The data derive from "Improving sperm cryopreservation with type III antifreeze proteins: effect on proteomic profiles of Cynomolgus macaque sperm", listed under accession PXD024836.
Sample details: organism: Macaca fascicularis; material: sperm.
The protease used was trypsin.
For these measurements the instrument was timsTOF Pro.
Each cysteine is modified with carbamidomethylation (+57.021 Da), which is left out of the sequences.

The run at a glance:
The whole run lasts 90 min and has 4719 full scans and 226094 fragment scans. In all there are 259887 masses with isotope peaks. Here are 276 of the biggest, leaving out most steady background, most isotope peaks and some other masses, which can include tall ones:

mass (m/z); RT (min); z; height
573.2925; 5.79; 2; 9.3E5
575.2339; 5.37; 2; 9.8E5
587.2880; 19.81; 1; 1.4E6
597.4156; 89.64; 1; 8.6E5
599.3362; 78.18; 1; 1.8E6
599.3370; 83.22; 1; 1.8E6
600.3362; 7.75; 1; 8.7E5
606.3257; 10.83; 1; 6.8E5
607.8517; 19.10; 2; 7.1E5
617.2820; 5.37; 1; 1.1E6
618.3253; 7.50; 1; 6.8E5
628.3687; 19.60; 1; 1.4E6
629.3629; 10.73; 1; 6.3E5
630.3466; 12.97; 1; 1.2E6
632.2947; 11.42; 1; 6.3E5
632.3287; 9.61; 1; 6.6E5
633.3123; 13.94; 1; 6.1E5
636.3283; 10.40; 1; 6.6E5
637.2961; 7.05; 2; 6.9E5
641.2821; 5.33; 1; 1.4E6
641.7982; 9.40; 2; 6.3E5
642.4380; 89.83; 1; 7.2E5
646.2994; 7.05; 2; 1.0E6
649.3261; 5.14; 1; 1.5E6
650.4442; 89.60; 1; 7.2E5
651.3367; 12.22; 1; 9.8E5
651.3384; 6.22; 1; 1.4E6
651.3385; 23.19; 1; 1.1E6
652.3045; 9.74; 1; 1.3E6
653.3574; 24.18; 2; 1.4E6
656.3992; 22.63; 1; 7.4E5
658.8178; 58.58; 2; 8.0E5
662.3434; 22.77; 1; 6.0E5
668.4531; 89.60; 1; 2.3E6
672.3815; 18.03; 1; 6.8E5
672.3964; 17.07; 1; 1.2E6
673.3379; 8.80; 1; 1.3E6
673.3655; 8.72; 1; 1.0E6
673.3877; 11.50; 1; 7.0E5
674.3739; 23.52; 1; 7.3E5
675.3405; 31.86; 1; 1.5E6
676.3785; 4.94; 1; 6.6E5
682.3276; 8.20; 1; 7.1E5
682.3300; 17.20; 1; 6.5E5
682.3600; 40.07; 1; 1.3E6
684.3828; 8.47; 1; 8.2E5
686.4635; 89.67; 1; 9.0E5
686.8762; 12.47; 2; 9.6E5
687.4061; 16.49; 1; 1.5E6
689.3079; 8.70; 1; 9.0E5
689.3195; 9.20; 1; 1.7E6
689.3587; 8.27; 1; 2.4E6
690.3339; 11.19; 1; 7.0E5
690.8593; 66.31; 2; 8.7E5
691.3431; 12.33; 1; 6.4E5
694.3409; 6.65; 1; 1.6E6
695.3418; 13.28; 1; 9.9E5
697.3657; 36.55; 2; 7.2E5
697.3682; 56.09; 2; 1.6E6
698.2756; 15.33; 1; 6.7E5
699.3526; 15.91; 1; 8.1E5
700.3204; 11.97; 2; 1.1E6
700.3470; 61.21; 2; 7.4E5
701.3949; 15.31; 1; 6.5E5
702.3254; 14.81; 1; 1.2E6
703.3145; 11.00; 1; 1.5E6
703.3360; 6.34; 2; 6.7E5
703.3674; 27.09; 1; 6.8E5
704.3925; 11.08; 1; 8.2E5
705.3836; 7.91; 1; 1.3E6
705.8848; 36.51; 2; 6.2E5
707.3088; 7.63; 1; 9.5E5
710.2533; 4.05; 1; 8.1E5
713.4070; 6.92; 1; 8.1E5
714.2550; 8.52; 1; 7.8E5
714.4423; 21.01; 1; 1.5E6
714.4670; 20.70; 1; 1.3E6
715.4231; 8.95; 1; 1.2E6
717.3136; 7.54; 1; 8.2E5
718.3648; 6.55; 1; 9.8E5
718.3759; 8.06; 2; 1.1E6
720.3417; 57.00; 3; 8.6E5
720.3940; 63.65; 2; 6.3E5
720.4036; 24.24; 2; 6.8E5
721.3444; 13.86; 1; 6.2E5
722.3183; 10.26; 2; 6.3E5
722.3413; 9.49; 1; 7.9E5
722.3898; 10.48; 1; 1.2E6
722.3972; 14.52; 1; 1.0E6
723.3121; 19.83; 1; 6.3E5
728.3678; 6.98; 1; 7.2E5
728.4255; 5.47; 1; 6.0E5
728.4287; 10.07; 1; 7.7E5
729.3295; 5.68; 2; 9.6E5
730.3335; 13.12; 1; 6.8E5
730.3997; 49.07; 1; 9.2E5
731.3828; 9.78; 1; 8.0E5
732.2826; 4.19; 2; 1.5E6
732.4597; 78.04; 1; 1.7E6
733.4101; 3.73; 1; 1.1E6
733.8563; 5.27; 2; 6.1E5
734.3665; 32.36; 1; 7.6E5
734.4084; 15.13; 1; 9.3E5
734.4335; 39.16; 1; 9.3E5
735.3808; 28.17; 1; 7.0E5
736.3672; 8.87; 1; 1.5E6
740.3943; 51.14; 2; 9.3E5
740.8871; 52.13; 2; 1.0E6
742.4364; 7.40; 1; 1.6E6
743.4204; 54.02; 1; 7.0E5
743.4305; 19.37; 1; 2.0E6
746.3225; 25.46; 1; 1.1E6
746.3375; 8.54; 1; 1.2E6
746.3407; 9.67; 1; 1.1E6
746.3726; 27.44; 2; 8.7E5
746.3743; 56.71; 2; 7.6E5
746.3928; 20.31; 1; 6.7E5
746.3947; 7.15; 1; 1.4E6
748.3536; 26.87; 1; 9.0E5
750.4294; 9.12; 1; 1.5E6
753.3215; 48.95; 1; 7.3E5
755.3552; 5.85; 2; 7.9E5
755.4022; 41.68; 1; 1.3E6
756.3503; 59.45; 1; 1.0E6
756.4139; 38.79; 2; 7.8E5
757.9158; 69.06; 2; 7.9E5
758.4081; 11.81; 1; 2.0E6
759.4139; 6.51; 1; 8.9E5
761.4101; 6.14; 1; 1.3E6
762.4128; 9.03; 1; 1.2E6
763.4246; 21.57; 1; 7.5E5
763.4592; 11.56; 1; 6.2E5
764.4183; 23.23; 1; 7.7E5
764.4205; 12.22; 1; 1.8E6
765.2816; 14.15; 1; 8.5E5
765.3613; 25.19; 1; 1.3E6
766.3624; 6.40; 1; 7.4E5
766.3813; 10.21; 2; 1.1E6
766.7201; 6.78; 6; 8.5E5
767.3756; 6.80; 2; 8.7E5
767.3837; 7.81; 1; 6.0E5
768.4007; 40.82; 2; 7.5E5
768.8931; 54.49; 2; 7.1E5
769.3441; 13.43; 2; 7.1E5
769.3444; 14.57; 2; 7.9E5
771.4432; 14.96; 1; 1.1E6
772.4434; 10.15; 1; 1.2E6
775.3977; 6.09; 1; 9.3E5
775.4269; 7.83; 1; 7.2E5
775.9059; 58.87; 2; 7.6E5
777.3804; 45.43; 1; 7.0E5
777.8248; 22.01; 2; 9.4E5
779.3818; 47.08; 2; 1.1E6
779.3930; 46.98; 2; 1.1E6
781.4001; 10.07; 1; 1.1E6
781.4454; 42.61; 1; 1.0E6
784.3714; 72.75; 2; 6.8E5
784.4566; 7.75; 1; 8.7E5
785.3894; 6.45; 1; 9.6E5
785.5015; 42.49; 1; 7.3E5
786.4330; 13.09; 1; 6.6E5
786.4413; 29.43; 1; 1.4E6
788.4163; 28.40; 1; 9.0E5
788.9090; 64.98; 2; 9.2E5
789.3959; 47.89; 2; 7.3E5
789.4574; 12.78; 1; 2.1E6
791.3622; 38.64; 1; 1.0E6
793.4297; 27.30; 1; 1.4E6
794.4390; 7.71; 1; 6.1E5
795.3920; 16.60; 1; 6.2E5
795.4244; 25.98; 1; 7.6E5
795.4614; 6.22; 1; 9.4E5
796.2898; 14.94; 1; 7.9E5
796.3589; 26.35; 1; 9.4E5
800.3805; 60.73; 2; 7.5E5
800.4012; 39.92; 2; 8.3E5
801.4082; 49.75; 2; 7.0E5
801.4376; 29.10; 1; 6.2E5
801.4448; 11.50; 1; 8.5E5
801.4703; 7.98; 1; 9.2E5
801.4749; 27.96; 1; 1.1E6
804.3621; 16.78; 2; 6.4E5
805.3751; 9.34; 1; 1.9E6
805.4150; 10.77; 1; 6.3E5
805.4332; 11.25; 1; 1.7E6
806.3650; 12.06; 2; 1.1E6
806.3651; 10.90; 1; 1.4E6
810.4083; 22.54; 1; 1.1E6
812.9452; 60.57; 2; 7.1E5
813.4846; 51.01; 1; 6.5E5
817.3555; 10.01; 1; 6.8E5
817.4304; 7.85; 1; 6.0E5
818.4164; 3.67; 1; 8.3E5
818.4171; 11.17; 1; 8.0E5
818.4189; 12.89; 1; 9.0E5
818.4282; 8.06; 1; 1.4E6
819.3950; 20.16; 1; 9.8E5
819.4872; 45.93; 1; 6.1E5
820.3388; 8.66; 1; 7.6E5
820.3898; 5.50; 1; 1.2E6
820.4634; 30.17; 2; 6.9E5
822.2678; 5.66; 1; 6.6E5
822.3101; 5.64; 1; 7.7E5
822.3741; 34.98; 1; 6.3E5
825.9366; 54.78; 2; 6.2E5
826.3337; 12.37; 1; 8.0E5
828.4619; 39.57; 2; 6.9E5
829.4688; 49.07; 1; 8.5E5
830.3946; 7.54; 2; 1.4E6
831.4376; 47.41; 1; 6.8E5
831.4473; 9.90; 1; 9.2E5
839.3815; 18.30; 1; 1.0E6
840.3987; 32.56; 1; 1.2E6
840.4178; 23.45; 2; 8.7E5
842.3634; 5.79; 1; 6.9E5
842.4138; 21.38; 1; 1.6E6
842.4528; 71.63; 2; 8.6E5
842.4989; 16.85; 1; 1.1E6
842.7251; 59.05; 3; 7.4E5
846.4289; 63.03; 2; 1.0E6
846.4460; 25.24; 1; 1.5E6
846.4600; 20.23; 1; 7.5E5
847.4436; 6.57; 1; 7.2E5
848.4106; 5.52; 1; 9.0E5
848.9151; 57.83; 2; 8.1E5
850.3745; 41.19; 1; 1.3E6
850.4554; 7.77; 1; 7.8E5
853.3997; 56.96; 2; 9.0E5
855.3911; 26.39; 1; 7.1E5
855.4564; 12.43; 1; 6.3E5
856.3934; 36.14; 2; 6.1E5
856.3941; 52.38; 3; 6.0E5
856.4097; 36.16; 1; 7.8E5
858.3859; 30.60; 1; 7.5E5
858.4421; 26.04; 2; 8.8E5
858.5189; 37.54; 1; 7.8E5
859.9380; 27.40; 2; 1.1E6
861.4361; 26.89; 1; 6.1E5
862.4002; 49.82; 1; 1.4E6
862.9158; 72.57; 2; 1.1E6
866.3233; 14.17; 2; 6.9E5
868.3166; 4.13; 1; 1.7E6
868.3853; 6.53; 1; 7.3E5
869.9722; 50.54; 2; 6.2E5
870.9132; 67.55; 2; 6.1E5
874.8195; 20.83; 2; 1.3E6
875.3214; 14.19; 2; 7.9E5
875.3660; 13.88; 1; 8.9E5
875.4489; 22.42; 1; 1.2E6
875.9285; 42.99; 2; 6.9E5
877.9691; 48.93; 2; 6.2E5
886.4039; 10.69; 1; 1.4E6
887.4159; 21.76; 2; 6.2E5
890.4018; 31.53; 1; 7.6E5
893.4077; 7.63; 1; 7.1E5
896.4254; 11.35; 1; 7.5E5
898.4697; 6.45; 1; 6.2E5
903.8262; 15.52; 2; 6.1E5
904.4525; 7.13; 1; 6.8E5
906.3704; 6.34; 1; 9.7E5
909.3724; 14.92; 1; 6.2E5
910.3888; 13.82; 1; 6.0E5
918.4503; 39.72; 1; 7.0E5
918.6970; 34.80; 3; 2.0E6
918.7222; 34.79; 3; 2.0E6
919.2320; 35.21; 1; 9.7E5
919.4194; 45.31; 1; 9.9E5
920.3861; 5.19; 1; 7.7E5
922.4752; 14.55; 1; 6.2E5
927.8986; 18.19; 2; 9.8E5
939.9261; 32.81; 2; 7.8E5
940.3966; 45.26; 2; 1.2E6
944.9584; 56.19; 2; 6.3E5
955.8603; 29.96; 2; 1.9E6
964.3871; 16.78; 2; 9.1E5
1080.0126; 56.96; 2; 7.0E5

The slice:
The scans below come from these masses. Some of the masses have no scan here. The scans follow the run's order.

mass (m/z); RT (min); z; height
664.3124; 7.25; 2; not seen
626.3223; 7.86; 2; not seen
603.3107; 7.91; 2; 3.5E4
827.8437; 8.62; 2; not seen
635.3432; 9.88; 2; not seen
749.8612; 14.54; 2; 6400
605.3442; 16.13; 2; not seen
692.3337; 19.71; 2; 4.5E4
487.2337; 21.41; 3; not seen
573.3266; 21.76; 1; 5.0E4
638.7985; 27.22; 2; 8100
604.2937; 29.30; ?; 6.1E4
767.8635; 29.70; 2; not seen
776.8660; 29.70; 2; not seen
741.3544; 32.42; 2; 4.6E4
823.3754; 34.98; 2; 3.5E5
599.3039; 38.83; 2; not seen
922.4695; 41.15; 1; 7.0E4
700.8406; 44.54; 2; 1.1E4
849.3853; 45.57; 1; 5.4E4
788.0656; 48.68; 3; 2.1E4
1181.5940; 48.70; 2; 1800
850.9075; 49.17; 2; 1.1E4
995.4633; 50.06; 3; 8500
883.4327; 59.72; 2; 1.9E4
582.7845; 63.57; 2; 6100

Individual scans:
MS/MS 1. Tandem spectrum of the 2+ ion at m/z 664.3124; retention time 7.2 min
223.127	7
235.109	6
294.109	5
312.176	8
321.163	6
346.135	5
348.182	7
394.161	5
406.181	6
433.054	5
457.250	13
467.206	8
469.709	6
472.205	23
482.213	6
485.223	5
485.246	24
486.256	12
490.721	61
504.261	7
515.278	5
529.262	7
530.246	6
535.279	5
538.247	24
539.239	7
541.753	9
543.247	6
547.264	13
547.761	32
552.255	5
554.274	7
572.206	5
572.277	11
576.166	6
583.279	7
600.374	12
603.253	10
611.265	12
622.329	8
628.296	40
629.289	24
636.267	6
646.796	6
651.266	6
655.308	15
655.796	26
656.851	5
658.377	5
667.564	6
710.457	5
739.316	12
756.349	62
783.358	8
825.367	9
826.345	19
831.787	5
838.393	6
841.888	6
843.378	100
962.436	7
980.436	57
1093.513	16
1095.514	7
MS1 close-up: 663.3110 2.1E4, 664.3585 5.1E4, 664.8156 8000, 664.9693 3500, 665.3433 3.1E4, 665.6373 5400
Candidates:
1) AYIHSQGVCHR, 99%
Matched peaks: 312.176 (y2), 472.205 (y3), 628.296 (y5), 756.349 (y6), 843.378 (y7), 980.436 (y8), 490.721 (y8 2+), 1093.513 (y9), 547.264 (y9 2+), 235.109 (b2), 348.182 (b3), 485.246 (b4), 572.277 (b5), 611.265 (y5-NH3), 739.316 (y6-NH3), 825.367 (y7-H2O), 826.345 (y7-NH3), 962.436 (y8-H2O), 482.213 (y8-NH3 2+), 554.274 (b5-H2O), 457.250 (a4), 655.308 (precursor-H2O 2+), 655.796 (precursor-NH3 2+)

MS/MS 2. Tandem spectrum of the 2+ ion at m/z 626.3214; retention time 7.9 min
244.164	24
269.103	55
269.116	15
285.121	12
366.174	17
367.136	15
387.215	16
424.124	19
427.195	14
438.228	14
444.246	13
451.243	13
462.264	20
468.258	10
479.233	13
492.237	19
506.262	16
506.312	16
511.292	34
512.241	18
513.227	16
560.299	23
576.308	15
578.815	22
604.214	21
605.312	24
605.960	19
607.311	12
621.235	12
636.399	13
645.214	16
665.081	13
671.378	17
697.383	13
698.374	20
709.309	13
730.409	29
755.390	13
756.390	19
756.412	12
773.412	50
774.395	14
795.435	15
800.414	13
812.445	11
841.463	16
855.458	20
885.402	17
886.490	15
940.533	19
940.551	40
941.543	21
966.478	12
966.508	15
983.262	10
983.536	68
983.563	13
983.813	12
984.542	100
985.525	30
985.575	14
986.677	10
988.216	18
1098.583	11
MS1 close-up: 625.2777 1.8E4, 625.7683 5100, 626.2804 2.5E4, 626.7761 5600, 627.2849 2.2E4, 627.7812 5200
Candidates:
1) HMPIPK[+43.0058]SSSPK, 35%
Matched peaks: 244.164 (y2), 773.412 (y7), 387.215 (y7 2+), 886.490 (y8), 983.563 (y9), 269.103 (b2), 479.233 (b4), 755.390 (y7-H2O), 756.390 (y7-NH3), 966.508 (y9-NH3), 451.243 (a4)

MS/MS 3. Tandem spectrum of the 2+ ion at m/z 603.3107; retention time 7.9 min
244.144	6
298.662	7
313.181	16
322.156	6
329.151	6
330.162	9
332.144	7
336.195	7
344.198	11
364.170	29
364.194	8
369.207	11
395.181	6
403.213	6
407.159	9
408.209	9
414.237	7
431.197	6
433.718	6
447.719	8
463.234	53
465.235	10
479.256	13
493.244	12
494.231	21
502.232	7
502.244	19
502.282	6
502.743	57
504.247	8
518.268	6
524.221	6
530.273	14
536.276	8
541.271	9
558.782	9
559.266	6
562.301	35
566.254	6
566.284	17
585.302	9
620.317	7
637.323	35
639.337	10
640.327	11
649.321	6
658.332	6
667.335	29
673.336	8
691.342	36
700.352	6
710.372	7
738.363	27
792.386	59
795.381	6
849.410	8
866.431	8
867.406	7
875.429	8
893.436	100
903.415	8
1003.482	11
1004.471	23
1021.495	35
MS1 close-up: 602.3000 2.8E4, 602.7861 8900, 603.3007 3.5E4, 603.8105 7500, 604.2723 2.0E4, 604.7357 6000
Candidates:
1) ALQTTEVVHAH, 99%
Matched peaks: 364.170 (y3), 463.234 (y4), 562.301 (y5), 691.342 (y6), 792.386 (y7), 893.436 (y8), 1021.495 (y9), 313.181 (b3), 414.237 (b4), 673.336 (y6-H2O), 875.429 (y8-H2O), 1003.482 (y9-H2O), 1004.471 (y9-NH3), 502.244 (y9-H2O 2+), 502.743 (y9-NH3 2+), 558.782 (y10-H2O 2+), 330.162 (int TEV)

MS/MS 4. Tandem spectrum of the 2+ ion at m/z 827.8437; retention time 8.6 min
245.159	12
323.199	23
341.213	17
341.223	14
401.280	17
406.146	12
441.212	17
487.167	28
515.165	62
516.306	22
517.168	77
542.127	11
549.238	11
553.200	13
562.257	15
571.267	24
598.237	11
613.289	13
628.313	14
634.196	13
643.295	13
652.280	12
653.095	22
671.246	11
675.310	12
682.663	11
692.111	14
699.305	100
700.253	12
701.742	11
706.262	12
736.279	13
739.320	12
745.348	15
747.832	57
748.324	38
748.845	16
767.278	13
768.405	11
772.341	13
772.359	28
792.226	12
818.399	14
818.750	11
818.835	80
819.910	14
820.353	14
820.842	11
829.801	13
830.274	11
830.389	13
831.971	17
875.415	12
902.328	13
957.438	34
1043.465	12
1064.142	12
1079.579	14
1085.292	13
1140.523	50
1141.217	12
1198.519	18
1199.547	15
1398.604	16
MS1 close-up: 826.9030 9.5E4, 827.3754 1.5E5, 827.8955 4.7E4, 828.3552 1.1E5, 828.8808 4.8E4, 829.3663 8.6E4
Candidates:
1) CPPCPSPSPSSCPPK, 99%
Matched peaks: 341.223 (y3), 675.310 (y6), 772.359 (y7), 1043.465 (y10), 1140.523 (y11), 699.305 (y13 2+), 747.832 (y14 2+), 515.165 (b4), 562.257 (y11-NH3 2+), 739.320 (y14-NH3 2+), 818.835 (precursor-H2O 2+)

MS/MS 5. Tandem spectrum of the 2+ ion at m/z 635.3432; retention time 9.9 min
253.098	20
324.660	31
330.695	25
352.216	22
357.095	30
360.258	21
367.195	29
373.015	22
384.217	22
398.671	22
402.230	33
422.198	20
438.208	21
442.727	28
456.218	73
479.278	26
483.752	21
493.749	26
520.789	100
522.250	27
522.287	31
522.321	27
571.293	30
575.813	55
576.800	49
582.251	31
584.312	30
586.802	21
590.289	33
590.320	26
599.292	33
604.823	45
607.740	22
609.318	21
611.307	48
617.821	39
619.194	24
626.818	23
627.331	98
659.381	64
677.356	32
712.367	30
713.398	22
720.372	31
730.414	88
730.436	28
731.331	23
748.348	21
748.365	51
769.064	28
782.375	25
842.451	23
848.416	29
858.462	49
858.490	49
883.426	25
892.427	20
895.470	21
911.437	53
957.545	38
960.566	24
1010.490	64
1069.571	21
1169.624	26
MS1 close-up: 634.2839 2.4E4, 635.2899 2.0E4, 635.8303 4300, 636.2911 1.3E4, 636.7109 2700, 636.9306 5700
Candidates:
1) TQT[-18.0106]VQAHYVLK, 75%
2) T[-18.0106]QTVQAHYVLK, 15%
The fragments leave the site open.
Matched peaks for the first candidate: 522.321 (y4), 659.381 (y5), 730.414 (y6), 858.490 (y7), 957.545 (y8), 479.278 (y8 2+), 520.789 (y9 2+), 611.307 (b6), 748.365 (b7), 911.437 (b8), 456.218 (b8 2+), 1010.490 (b9), 713.398 (y6-NH3), 575.813 (y10-H2O 2+), 731.331 (b7-NH3), 720.372 (a7)

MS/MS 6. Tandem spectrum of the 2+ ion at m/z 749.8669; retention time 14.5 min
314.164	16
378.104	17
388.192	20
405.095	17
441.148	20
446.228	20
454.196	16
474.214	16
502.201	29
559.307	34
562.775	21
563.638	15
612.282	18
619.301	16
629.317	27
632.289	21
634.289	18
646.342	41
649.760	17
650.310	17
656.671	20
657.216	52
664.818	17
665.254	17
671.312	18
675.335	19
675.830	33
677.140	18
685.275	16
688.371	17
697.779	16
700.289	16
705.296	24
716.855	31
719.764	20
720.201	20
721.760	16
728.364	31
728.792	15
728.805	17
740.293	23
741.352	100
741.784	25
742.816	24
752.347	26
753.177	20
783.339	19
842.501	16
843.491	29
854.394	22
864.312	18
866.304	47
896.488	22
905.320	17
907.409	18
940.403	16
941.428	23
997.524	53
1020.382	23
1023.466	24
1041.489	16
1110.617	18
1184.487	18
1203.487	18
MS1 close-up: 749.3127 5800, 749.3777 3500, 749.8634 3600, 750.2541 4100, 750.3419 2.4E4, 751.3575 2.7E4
Candidates:
1) CNNLTHLSLANNK, 99%
Matched peaks: 446.228 (y4), 559.307 (y5), 646.342 (y6), 896.488 (y8), 997.524 (y9), 1110.617 (y10), 502.201 (b4), 740.293 (b6), 940.403 (b8), 562.775 (b10 2+), 629.317 (y6-NH3), 741.352 (precursor-NH3 2+)

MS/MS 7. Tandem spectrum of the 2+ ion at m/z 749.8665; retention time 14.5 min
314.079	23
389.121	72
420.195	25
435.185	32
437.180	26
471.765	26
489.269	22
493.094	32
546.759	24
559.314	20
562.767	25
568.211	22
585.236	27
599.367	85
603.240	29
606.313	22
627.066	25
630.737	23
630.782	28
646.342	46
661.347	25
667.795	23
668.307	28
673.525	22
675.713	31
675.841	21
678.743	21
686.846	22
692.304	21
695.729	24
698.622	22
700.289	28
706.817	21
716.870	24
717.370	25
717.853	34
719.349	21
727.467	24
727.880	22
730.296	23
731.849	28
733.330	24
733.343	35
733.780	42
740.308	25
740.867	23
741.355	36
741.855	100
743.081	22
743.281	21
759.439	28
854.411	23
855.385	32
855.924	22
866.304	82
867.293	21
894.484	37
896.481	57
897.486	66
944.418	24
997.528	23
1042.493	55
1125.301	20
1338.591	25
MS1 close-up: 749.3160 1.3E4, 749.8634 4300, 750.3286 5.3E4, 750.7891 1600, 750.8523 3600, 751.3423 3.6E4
The same precursor as scan 6 and at about the same time. Recurring here: scan 6's b6, b10 2+, y5, y6, y8 and y9.
Candidates:
1) CNNLTHLSLANNK, 99%
Matched peaks: 559.314 (y5), 646.342 (y6), 759.439 (y7), 896.481 (y8), 997.528 (y9), 389.121 (b3), 603.240 (b5), 740.308 (b6), 562.767 (b10 2+), 661.347 (y12-NH3 2+), 585.236 (b5-H2O), 668.307 (b12-NH3 2+), 740.867 (precursor-H2O 2+), 741.355 (precursor-NH3 2+), 897.486 (y8 isotope)

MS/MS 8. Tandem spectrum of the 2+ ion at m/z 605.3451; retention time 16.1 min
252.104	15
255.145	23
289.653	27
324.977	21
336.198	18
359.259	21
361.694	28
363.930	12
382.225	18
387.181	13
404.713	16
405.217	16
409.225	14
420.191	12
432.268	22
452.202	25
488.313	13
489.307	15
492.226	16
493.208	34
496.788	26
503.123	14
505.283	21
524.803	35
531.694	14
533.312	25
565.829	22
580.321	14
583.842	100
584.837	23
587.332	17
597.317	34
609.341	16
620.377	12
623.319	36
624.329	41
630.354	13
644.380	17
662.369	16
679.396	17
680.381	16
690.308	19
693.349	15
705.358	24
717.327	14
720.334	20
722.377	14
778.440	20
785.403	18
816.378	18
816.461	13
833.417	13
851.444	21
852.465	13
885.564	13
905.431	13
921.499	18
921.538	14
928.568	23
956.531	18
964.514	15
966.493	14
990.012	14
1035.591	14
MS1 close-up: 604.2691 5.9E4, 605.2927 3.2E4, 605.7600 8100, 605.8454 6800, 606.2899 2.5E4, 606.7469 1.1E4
Candidates:
1) GSHGK[+43.0058]IVELVK, 90%
Matched peaks: 359.259 (y3), 488.313 (y4), 928.568 (y8), 533.312 (y9 2+), 623.319 (b6), 722.377 (b7), 361.694 (b7 2+), 851.444 (b8), 964.514 (b9), 524.803 (y9-NH3 2+), 492.226 (b5-H2O), 493.208 (b5-NH3), 705.358 (b7-NH3), 833.417 (b8-H2O)

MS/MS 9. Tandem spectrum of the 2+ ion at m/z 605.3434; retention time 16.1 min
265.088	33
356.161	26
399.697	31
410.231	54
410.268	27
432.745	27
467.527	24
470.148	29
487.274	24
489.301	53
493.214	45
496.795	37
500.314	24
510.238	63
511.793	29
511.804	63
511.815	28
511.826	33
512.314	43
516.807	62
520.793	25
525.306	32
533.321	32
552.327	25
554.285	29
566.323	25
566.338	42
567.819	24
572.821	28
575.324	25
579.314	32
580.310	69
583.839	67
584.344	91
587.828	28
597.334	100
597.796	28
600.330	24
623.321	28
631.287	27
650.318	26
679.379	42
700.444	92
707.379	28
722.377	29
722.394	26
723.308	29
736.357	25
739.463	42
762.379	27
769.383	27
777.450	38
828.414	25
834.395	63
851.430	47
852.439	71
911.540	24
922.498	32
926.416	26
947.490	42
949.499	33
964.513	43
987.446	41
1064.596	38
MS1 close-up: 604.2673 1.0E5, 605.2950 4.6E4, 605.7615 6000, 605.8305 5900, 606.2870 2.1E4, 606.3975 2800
Same precursor as scan 8 and at about the same time. The peaks in common include that scan's b6, b7, b8, b9 and y9 2+.
Candidates:
1) GSHGK[+43.0058]IVELVK, 90%
Matched peaks: 533.321 (y9 2+), 510.238 (b5), 623.321 (b6), 722.394 (b7), 851.430 (b8), 964.513 (b9), 493.214 (b5-NH3), 947.490 (b9-NH3)

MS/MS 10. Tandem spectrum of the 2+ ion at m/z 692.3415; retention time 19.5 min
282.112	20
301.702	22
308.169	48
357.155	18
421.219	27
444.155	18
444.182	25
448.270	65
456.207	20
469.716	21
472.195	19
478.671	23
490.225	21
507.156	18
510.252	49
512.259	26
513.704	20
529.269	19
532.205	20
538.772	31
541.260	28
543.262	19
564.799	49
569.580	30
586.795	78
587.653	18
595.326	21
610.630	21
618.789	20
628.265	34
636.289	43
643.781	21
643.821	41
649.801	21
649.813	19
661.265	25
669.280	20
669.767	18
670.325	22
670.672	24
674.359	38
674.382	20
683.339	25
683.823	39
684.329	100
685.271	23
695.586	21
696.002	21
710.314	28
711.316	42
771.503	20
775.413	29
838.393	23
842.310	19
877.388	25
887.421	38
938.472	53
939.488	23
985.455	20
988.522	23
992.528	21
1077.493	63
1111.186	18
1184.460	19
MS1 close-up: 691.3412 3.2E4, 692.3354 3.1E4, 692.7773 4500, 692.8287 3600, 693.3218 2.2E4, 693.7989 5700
Candidates:
1) PNPHYTPEISTK, 99%
Matched peaks: 448.270 (y4), 674.359 (y6), 775.413 (y7), 938.472 (y8), 586.795 (y10 2+), 643.821 (y11 2+), 710.314 (b6), 529.269 (y9-H2O 2+), 683.339 (precursor-H2O 2+), 683.823 (precursor-NH3 2+)

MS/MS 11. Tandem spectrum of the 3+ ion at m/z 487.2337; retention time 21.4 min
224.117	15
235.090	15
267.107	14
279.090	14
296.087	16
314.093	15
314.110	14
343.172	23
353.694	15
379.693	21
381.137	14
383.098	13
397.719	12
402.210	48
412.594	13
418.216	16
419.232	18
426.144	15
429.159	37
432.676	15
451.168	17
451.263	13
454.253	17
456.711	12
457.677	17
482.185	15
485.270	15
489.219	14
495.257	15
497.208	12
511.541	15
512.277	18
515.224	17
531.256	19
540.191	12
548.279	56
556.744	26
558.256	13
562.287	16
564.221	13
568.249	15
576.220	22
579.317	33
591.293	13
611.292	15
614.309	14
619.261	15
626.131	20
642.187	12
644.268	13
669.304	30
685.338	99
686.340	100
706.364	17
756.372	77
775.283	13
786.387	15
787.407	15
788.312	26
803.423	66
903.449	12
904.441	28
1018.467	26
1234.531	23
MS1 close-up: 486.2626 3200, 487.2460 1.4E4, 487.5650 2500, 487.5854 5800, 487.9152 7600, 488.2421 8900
Candidates:
1) KPTDDFAHEMIR, 99%
Matched peaks: 548.279 (y4), 685.338 (y5), 343.172 (y5 2+), 756.372 (y6), 903.449 (y7), 1018.467 (y8), 1234.531 (y10), 456.711 (b8 2+), 402.210 (y3-NH3), 531.256 (y4-NH3), 429.159 (int PTDD), 576.220 (int PTDDF)

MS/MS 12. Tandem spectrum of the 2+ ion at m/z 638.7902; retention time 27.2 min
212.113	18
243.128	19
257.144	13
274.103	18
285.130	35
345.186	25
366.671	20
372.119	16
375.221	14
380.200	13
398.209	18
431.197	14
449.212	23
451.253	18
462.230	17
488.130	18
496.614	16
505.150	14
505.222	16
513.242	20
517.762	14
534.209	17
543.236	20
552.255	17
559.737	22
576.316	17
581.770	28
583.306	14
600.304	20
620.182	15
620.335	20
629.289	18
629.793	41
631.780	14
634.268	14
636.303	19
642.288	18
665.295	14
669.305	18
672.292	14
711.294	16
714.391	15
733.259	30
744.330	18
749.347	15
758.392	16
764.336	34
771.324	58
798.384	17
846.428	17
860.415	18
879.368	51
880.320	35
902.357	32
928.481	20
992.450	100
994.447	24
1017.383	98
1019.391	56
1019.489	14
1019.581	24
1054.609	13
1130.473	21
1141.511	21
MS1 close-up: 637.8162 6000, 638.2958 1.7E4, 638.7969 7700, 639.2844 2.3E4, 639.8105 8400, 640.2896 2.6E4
Candidates:
1) HFIDEEMDIK, 99%
Matched peaks: 375.221 (y3), 764.336 (y6), 879.368 (y7), 992.450 (y8), 285.130 (b2), 398.209 (b3), 513.242 (b4), 642.288 (b5), 771.324 (b6), 902.357 (b7), 1017.383 (b8), 1130.473 (b9), 380.200 (b3-H2O), 257.144 (a2), 629.793 (precursor-H2O 2+), 505.222 (int FIDE)

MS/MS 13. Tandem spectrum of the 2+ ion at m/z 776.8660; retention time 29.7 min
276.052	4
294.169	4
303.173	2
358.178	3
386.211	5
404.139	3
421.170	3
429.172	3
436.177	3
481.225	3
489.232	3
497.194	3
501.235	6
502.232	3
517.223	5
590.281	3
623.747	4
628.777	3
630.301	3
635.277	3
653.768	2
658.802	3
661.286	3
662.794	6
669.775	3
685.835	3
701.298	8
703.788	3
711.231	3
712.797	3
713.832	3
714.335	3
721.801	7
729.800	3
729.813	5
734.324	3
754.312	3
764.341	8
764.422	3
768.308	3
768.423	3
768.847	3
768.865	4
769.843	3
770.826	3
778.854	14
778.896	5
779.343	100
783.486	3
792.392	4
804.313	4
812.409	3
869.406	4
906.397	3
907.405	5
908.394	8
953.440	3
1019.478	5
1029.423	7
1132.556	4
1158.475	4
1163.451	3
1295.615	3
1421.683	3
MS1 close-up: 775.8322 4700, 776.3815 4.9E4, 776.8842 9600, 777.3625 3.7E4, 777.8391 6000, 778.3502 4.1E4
Candidates:
1) QEYLLQYNDPNR, 90%
Matched peaks: 386.211 (y3), 501.235 (y4), 906.397 (y7), 1019.478 (y8), 1132.556 (y9), 1295.615 (y10), 421.170 (b3), 404.139 (b3-NH3), 517.223 (b4-NH3), 630.301 (b5-NH3)

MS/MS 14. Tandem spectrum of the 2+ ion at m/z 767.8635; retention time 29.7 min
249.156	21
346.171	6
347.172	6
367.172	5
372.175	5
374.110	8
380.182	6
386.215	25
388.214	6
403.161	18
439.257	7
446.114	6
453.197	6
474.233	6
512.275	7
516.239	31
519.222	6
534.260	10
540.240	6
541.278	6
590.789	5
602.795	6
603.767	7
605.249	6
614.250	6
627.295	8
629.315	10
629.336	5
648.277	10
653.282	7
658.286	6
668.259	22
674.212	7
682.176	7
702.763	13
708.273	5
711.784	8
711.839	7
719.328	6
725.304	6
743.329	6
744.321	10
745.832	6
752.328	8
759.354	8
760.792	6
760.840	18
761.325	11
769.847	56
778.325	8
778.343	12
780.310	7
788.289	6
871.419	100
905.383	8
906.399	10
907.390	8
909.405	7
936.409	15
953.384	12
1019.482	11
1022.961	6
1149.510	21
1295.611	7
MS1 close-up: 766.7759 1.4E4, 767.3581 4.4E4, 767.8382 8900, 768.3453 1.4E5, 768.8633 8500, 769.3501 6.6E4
Candidates:
1) QE[-18.0106]YLLQYNDPNR, 40%
Matched peaks: 386.215 (y3), 778.343 (y6), 906.399 (y7), 1019.482 (y8), 1295.611 (y10), 403.161 (b3), 516.239 (b4), 629.336 (b5), 1149.510 (b9), 761.325 (y6-NH3), 759.354 (precursor-NH3 2+)

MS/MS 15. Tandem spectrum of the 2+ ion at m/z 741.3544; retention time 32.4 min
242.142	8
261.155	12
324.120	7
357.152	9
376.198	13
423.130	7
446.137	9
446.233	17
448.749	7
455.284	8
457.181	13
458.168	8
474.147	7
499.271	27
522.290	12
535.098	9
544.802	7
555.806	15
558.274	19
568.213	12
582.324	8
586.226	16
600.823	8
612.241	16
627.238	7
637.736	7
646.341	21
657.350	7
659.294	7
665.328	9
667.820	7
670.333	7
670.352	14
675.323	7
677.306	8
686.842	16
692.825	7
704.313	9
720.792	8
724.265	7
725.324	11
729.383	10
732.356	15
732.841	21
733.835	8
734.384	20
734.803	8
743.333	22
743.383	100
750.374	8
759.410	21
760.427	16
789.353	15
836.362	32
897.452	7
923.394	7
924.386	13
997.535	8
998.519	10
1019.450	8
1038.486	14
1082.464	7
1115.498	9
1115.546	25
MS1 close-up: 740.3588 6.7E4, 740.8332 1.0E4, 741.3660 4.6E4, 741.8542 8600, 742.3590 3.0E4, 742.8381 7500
Candidates:
1) CN[-17.0265]NLTHLSLANNK, 35%
2) CNN[-17.0265]LTHLSLANNK, 30%
The fragments leave the site open.
Matched peaks for the first candidate: 261.155 (y2), 446.233 (y4), 646.341 (y6), 448.749 (y8 2+), 997.535 (y9), 499.271 (y9 2+), 555.806 (y10 2+), 586.226 (b5), 836.362 (b7), 923.394 (b8), 568.213 (b5-H2O), 1019.450 (b9-NH3), 659.294 (b12-H2O 2+), 732.356 (precursor-H2O 2+), 732.841 (precursor-NH3 2+)

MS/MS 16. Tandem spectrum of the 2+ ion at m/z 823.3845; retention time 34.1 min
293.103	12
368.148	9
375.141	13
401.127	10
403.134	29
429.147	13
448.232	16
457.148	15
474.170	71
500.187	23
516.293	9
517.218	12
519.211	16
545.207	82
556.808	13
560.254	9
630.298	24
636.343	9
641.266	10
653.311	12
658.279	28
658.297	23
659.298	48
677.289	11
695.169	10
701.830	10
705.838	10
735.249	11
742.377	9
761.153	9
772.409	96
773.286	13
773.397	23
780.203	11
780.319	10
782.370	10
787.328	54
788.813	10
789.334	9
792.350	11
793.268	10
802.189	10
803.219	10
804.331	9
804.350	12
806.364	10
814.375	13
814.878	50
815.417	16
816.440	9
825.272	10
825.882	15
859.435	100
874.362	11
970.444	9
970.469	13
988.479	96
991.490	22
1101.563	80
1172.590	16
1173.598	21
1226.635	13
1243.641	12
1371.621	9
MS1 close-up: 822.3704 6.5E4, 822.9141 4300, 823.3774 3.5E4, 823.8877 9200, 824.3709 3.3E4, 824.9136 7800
Candidates:
1) CGGQAAIESPNLCLR, 99%
Matched peaks: 448.232 (y3), 772.409 (y6), 859.435 (y7), 988.479 (y8), 1101.563 (y9), 1172.590 (y10), 1243.641 (y11), 403.134 (b4), 474.170 (b5), 545.207 (b6), 658.297 (b7), 787.328 (b8), 874.362 (b9), 970.469 (y8-H2O), 457.148 (b5-NH3), 641.266 (b7-NH3), 375.141 (a4), 630.298 (a7), 814.375 (precursor-H2O 2+), 814.878 (precursor-NH3 2+), 1173.598 (y10 isotope)

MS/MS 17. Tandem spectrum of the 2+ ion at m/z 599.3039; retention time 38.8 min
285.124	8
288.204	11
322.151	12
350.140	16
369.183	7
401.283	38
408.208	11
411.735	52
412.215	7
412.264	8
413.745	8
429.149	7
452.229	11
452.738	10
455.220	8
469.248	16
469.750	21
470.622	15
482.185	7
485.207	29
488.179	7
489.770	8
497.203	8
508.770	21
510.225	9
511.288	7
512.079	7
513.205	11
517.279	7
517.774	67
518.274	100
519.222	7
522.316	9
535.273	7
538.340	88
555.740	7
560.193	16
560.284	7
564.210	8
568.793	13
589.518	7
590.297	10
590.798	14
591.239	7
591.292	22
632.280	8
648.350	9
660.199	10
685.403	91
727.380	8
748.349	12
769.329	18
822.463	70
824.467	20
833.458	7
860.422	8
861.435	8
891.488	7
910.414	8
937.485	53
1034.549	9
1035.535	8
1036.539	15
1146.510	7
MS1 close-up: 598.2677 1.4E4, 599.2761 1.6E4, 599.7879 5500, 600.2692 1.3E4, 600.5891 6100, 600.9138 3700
Candidates:
1) YPDHFHLLR, 99%
Matched peaks: 288.204 (y2), 401.283 (y3), 538.340 (y4), 685.403 (y5), 822.463 (y6), 411.735 (y6 2+), 937.485 (y7), 469.248 (y7 2+), 1034.549 (y8), 517.774 (y8 2+), 513.205 (b4), 910.414 (b7), 508.770 (y8-H2O 2+), 485.207 (a4), 590.297 (precursor-H2O 2+), 590.798 (precursor-NH3 2+), 350.140 (int PDH), 535.273 (int HFHL)

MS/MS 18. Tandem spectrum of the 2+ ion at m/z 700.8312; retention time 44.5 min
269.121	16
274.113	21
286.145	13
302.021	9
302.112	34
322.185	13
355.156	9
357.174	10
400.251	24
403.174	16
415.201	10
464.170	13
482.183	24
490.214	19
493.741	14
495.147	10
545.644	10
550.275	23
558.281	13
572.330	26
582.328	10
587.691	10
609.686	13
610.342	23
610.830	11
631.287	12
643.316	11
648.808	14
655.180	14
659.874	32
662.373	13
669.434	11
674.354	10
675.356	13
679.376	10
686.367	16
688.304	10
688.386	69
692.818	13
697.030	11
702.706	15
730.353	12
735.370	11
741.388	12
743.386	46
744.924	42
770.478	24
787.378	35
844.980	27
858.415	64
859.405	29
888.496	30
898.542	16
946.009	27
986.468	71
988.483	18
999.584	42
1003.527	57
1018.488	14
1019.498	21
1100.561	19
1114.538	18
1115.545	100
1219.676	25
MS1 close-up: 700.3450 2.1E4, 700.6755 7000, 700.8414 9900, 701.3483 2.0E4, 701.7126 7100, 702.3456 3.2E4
Candidates:
1) DWLQDGNHLFR, 99%
Matched peaks: 322.185 (y2), 572.330 (y4), 686.367 (y5), 743.386 (y6), 858.415 (y7), 986.468 (y8), 493.741 (y8 2+), 550.275 (y9 2+), 643.316 (y10 2+), 302.112 (b2), 415.201 (b3), 274.113 (a2), 357.174 (int LQD)
Probable co-eluting peptide: VNNASLIGLGYTQTLRPGVK/3 at m/z 701.06, with 400.251 (y4), 669.434 (y6), 770.478 (y7), 898.542 (y8), 999.584 (y9), 1219.676 (y11)

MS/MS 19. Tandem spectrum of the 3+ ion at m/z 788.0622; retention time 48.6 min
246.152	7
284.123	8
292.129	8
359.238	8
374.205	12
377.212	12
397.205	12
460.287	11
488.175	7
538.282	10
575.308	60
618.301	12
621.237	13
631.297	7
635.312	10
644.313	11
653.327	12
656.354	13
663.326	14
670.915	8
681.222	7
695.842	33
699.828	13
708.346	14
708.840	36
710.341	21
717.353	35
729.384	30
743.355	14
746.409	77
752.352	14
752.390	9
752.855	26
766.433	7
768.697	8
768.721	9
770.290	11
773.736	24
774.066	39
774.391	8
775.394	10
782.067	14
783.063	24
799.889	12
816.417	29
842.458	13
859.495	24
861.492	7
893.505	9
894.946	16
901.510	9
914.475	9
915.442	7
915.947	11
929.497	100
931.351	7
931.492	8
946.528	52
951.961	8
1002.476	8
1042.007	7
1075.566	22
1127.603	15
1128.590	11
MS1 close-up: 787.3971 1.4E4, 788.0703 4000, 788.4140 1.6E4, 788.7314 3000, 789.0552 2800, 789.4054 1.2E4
Candidates:
1) YAGLKPGELPTCESLK[+43.0058]DTIAR, 90%
Matched peaks: 246.152 (y2), 359.238 (y3), 460.287 (y4), 575.308 (y5), 746.409 (y6), 859.495 (y7), 946.528 (y8), 1075.566 (y9), 538.282 (y9 2+), 618.301 (y10 2+), 717.353 (y12 2+), 915.442 (y16 2+), 292.129 (b3), 816.417 (b8), 929.497 (b9), 1127.603 (b11), 644.313 (b12 2+), 708.840 (b13 2+), 752.352 (b14 2+), 951.961 (b17 2+), 1002.476 (b18 2+), 729.384 (y6-NH3), 842.458 (y7-NH3), 708.346 (y12-H2O 2+), 635.312 (b12-H2O 2+), 699.828 (b13-H2O 2+), 743.355 (b14-H2O 2+), 799.889 (b15-H2O 2+), 901.510 (a9), 782.067 (precursor-H2O 3+), 284.123 (int PGE), 397.205 (int PGEL), 488.175 (int PTCE), 915.947 (y16 2+ isotope)

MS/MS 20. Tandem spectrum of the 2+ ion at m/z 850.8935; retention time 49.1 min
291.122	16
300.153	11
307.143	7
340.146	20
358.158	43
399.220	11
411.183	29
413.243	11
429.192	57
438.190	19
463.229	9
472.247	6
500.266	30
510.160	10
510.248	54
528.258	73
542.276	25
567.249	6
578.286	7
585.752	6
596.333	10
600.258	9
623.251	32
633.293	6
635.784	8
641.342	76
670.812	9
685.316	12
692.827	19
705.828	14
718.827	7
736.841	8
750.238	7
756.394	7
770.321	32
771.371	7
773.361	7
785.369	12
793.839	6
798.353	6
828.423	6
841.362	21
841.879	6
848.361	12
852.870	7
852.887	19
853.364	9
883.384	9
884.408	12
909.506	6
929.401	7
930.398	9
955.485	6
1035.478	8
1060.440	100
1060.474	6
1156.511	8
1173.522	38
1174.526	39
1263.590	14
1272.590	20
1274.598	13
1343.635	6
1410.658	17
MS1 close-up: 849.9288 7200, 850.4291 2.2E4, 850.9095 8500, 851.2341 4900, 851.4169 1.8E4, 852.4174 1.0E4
Candidates:
1) EVEAVIPDHCIFASN, 99%
Matched peaks: 291.122 (y3), 438.190 (y4), 848.361 (y7), 1060.440 (y9), 1173.522 (y10), 1272.590 (y11), 1343.635 (y12), 736.841 (y13 2+), 358.158 (b3), 429.192 (b4), 528.258 (b5), 641.342 (b6), 1263.590 (b11), 1410.658 (b12), 705.828 (b12 2+), 1156.511 (y10-NH3), 340.146 (b3-H2O), 411.183 (b4-H2O), 510.248 (b5-H2O), 500.266 (a5), 841.879 (precursor-H2O 2+), 300.153 (int VEA), 399.220 (int VEAV), 623.251 (int PDHCI), 770.321 (int PDHCIF), 1174.526 (y10 isotope)

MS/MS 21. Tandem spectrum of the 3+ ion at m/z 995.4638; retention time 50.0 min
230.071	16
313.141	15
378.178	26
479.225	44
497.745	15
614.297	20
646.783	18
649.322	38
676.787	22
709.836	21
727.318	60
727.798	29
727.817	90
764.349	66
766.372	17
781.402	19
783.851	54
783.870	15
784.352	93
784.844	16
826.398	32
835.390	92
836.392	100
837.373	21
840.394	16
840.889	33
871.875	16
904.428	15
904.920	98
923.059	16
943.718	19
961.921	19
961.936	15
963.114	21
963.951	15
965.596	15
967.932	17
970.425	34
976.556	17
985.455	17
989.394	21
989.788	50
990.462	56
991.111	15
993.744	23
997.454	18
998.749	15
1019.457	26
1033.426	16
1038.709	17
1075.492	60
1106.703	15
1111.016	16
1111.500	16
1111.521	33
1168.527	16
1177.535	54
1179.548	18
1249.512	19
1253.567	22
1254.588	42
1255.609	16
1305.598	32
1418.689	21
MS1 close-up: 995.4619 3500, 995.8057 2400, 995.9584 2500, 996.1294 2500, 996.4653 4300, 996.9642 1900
Candidates:
1) TPGAVNACHISCNALLQDNIADAVTCAK, 90%
Matched peaks: 378.178 (y3), 479.225 (y4), 649.322 (y6), 764.349 (y7), 835.390 (y8), 1177.535 (y11), 1305.598 (y12), 1418.689 (y13), 709.836 (y13 2+), 766.372 (y14 2+), 727.318 (b14 2+), 783.870 (b15 2+), 840.394 (b16 2+), 904.428 (b17 2+), 961.936 (b18 2+), 1075.492 (b20 2+), 1111.016 (b21 2+), 1168.527 (b22 2+), 1253.567 (b24 2+), 989.788 (precursor-NH3 3+), 727.817 (b14 2+ isotope), 1111.521 (b21 2+ isotope)

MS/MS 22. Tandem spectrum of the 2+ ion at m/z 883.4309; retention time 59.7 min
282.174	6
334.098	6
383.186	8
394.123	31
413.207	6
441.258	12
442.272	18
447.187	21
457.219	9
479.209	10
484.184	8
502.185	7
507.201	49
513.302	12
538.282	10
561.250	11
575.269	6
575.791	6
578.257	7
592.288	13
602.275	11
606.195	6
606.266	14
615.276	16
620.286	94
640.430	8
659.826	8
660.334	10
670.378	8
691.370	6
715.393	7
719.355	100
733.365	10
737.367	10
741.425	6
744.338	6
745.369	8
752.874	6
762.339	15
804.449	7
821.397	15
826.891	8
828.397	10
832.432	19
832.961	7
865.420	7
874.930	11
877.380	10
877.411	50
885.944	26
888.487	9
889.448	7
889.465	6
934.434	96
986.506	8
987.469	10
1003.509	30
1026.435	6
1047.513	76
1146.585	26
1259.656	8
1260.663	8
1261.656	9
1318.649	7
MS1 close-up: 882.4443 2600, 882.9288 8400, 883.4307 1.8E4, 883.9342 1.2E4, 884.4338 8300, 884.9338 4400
Candidates:
1) DYDLLVIGGGSGGLACAK, 90%
Matched peaks: 877.411 (y10), 934.434 (y11), 1047.513 (y12), 1146.585 (y13), 1259.656 (y14), 394.123 (b3), 507.201 (b4), 620.286 (b5), 719.355 (b6), 832.432 (b7), 889.465 (b8), 1003.509 (b10), 745.369 (y8-H2O), 602.275 (b5-H2O), 479.209 (a4), 592.288 (a5), 874.930 (precursor-NH3 2+), 1260.663 (y14 isotope), 1261.656 (y14 2nd isotope)

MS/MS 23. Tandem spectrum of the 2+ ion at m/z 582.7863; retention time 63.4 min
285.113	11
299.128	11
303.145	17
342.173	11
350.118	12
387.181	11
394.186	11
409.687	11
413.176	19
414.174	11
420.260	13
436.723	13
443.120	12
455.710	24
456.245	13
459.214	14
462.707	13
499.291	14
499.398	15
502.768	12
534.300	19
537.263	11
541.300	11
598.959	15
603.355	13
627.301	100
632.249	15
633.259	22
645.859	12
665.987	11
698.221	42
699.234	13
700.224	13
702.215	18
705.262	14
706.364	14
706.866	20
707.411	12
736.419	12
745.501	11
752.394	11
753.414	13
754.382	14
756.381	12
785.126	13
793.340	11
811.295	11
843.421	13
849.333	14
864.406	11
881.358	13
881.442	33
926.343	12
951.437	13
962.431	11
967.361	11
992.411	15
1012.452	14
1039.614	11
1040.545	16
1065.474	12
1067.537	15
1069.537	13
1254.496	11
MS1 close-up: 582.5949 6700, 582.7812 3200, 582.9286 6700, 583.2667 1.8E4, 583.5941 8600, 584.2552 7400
Candidates:
1) PWEAFPVYR, 65%
Matched peaks: 534.300 (y4), 752.394 (y6), 881.442 (y7), 1067.537 (y8), 413.176 (b3), 864.406 (y7-NH3)

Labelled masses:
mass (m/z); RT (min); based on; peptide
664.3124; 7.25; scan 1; AYIHSQGVCHR
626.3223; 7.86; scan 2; HMPIPK[+43.0058]SSSPK (only a guess)
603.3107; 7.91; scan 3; ALQTTEVVHAH
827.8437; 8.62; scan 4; CPPCPSPSPSSCPPK
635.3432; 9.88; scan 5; TQT[-18.0106]VQAHYVLK (site uncertain)
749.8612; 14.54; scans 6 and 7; CNNLTHLSLANNK
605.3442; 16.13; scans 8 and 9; GSHGK[+43.0058]IVELVK
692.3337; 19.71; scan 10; PNPHYTPEISTK
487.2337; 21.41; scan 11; KPTDDFAHEMIR
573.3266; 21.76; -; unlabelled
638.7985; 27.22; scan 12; HFIDEEMDIK
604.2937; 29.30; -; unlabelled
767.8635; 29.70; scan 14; QE[-18.0106]YLLQYNDPNR (only a guess)
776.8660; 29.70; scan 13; QEYLLQYNDPNR
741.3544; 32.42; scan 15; CN[-17.0265]NLTHLSLANNK (only a guess)
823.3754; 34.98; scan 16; CGGQAAIESPNLCLR
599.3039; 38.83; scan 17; YPDHFHLLR
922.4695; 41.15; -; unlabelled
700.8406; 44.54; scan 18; DWLQDGNHLFR
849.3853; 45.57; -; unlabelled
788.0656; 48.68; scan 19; YAGLKPGELPTCESLK[+43.0058]DTIAR
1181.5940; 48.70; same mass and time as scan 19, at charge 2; YAGLKPGELPTCESLK[+43.0058]DTIAR
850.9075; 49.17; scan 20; EVEAVIPDHCIFASN
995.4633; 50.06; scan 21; TPGAVNACHISCNALLQDNIADAVTCAK
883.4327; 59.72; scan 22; DYDLLVIGGGSGGLACAK
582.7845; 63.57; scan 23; PWEAFPVYR (uncertain)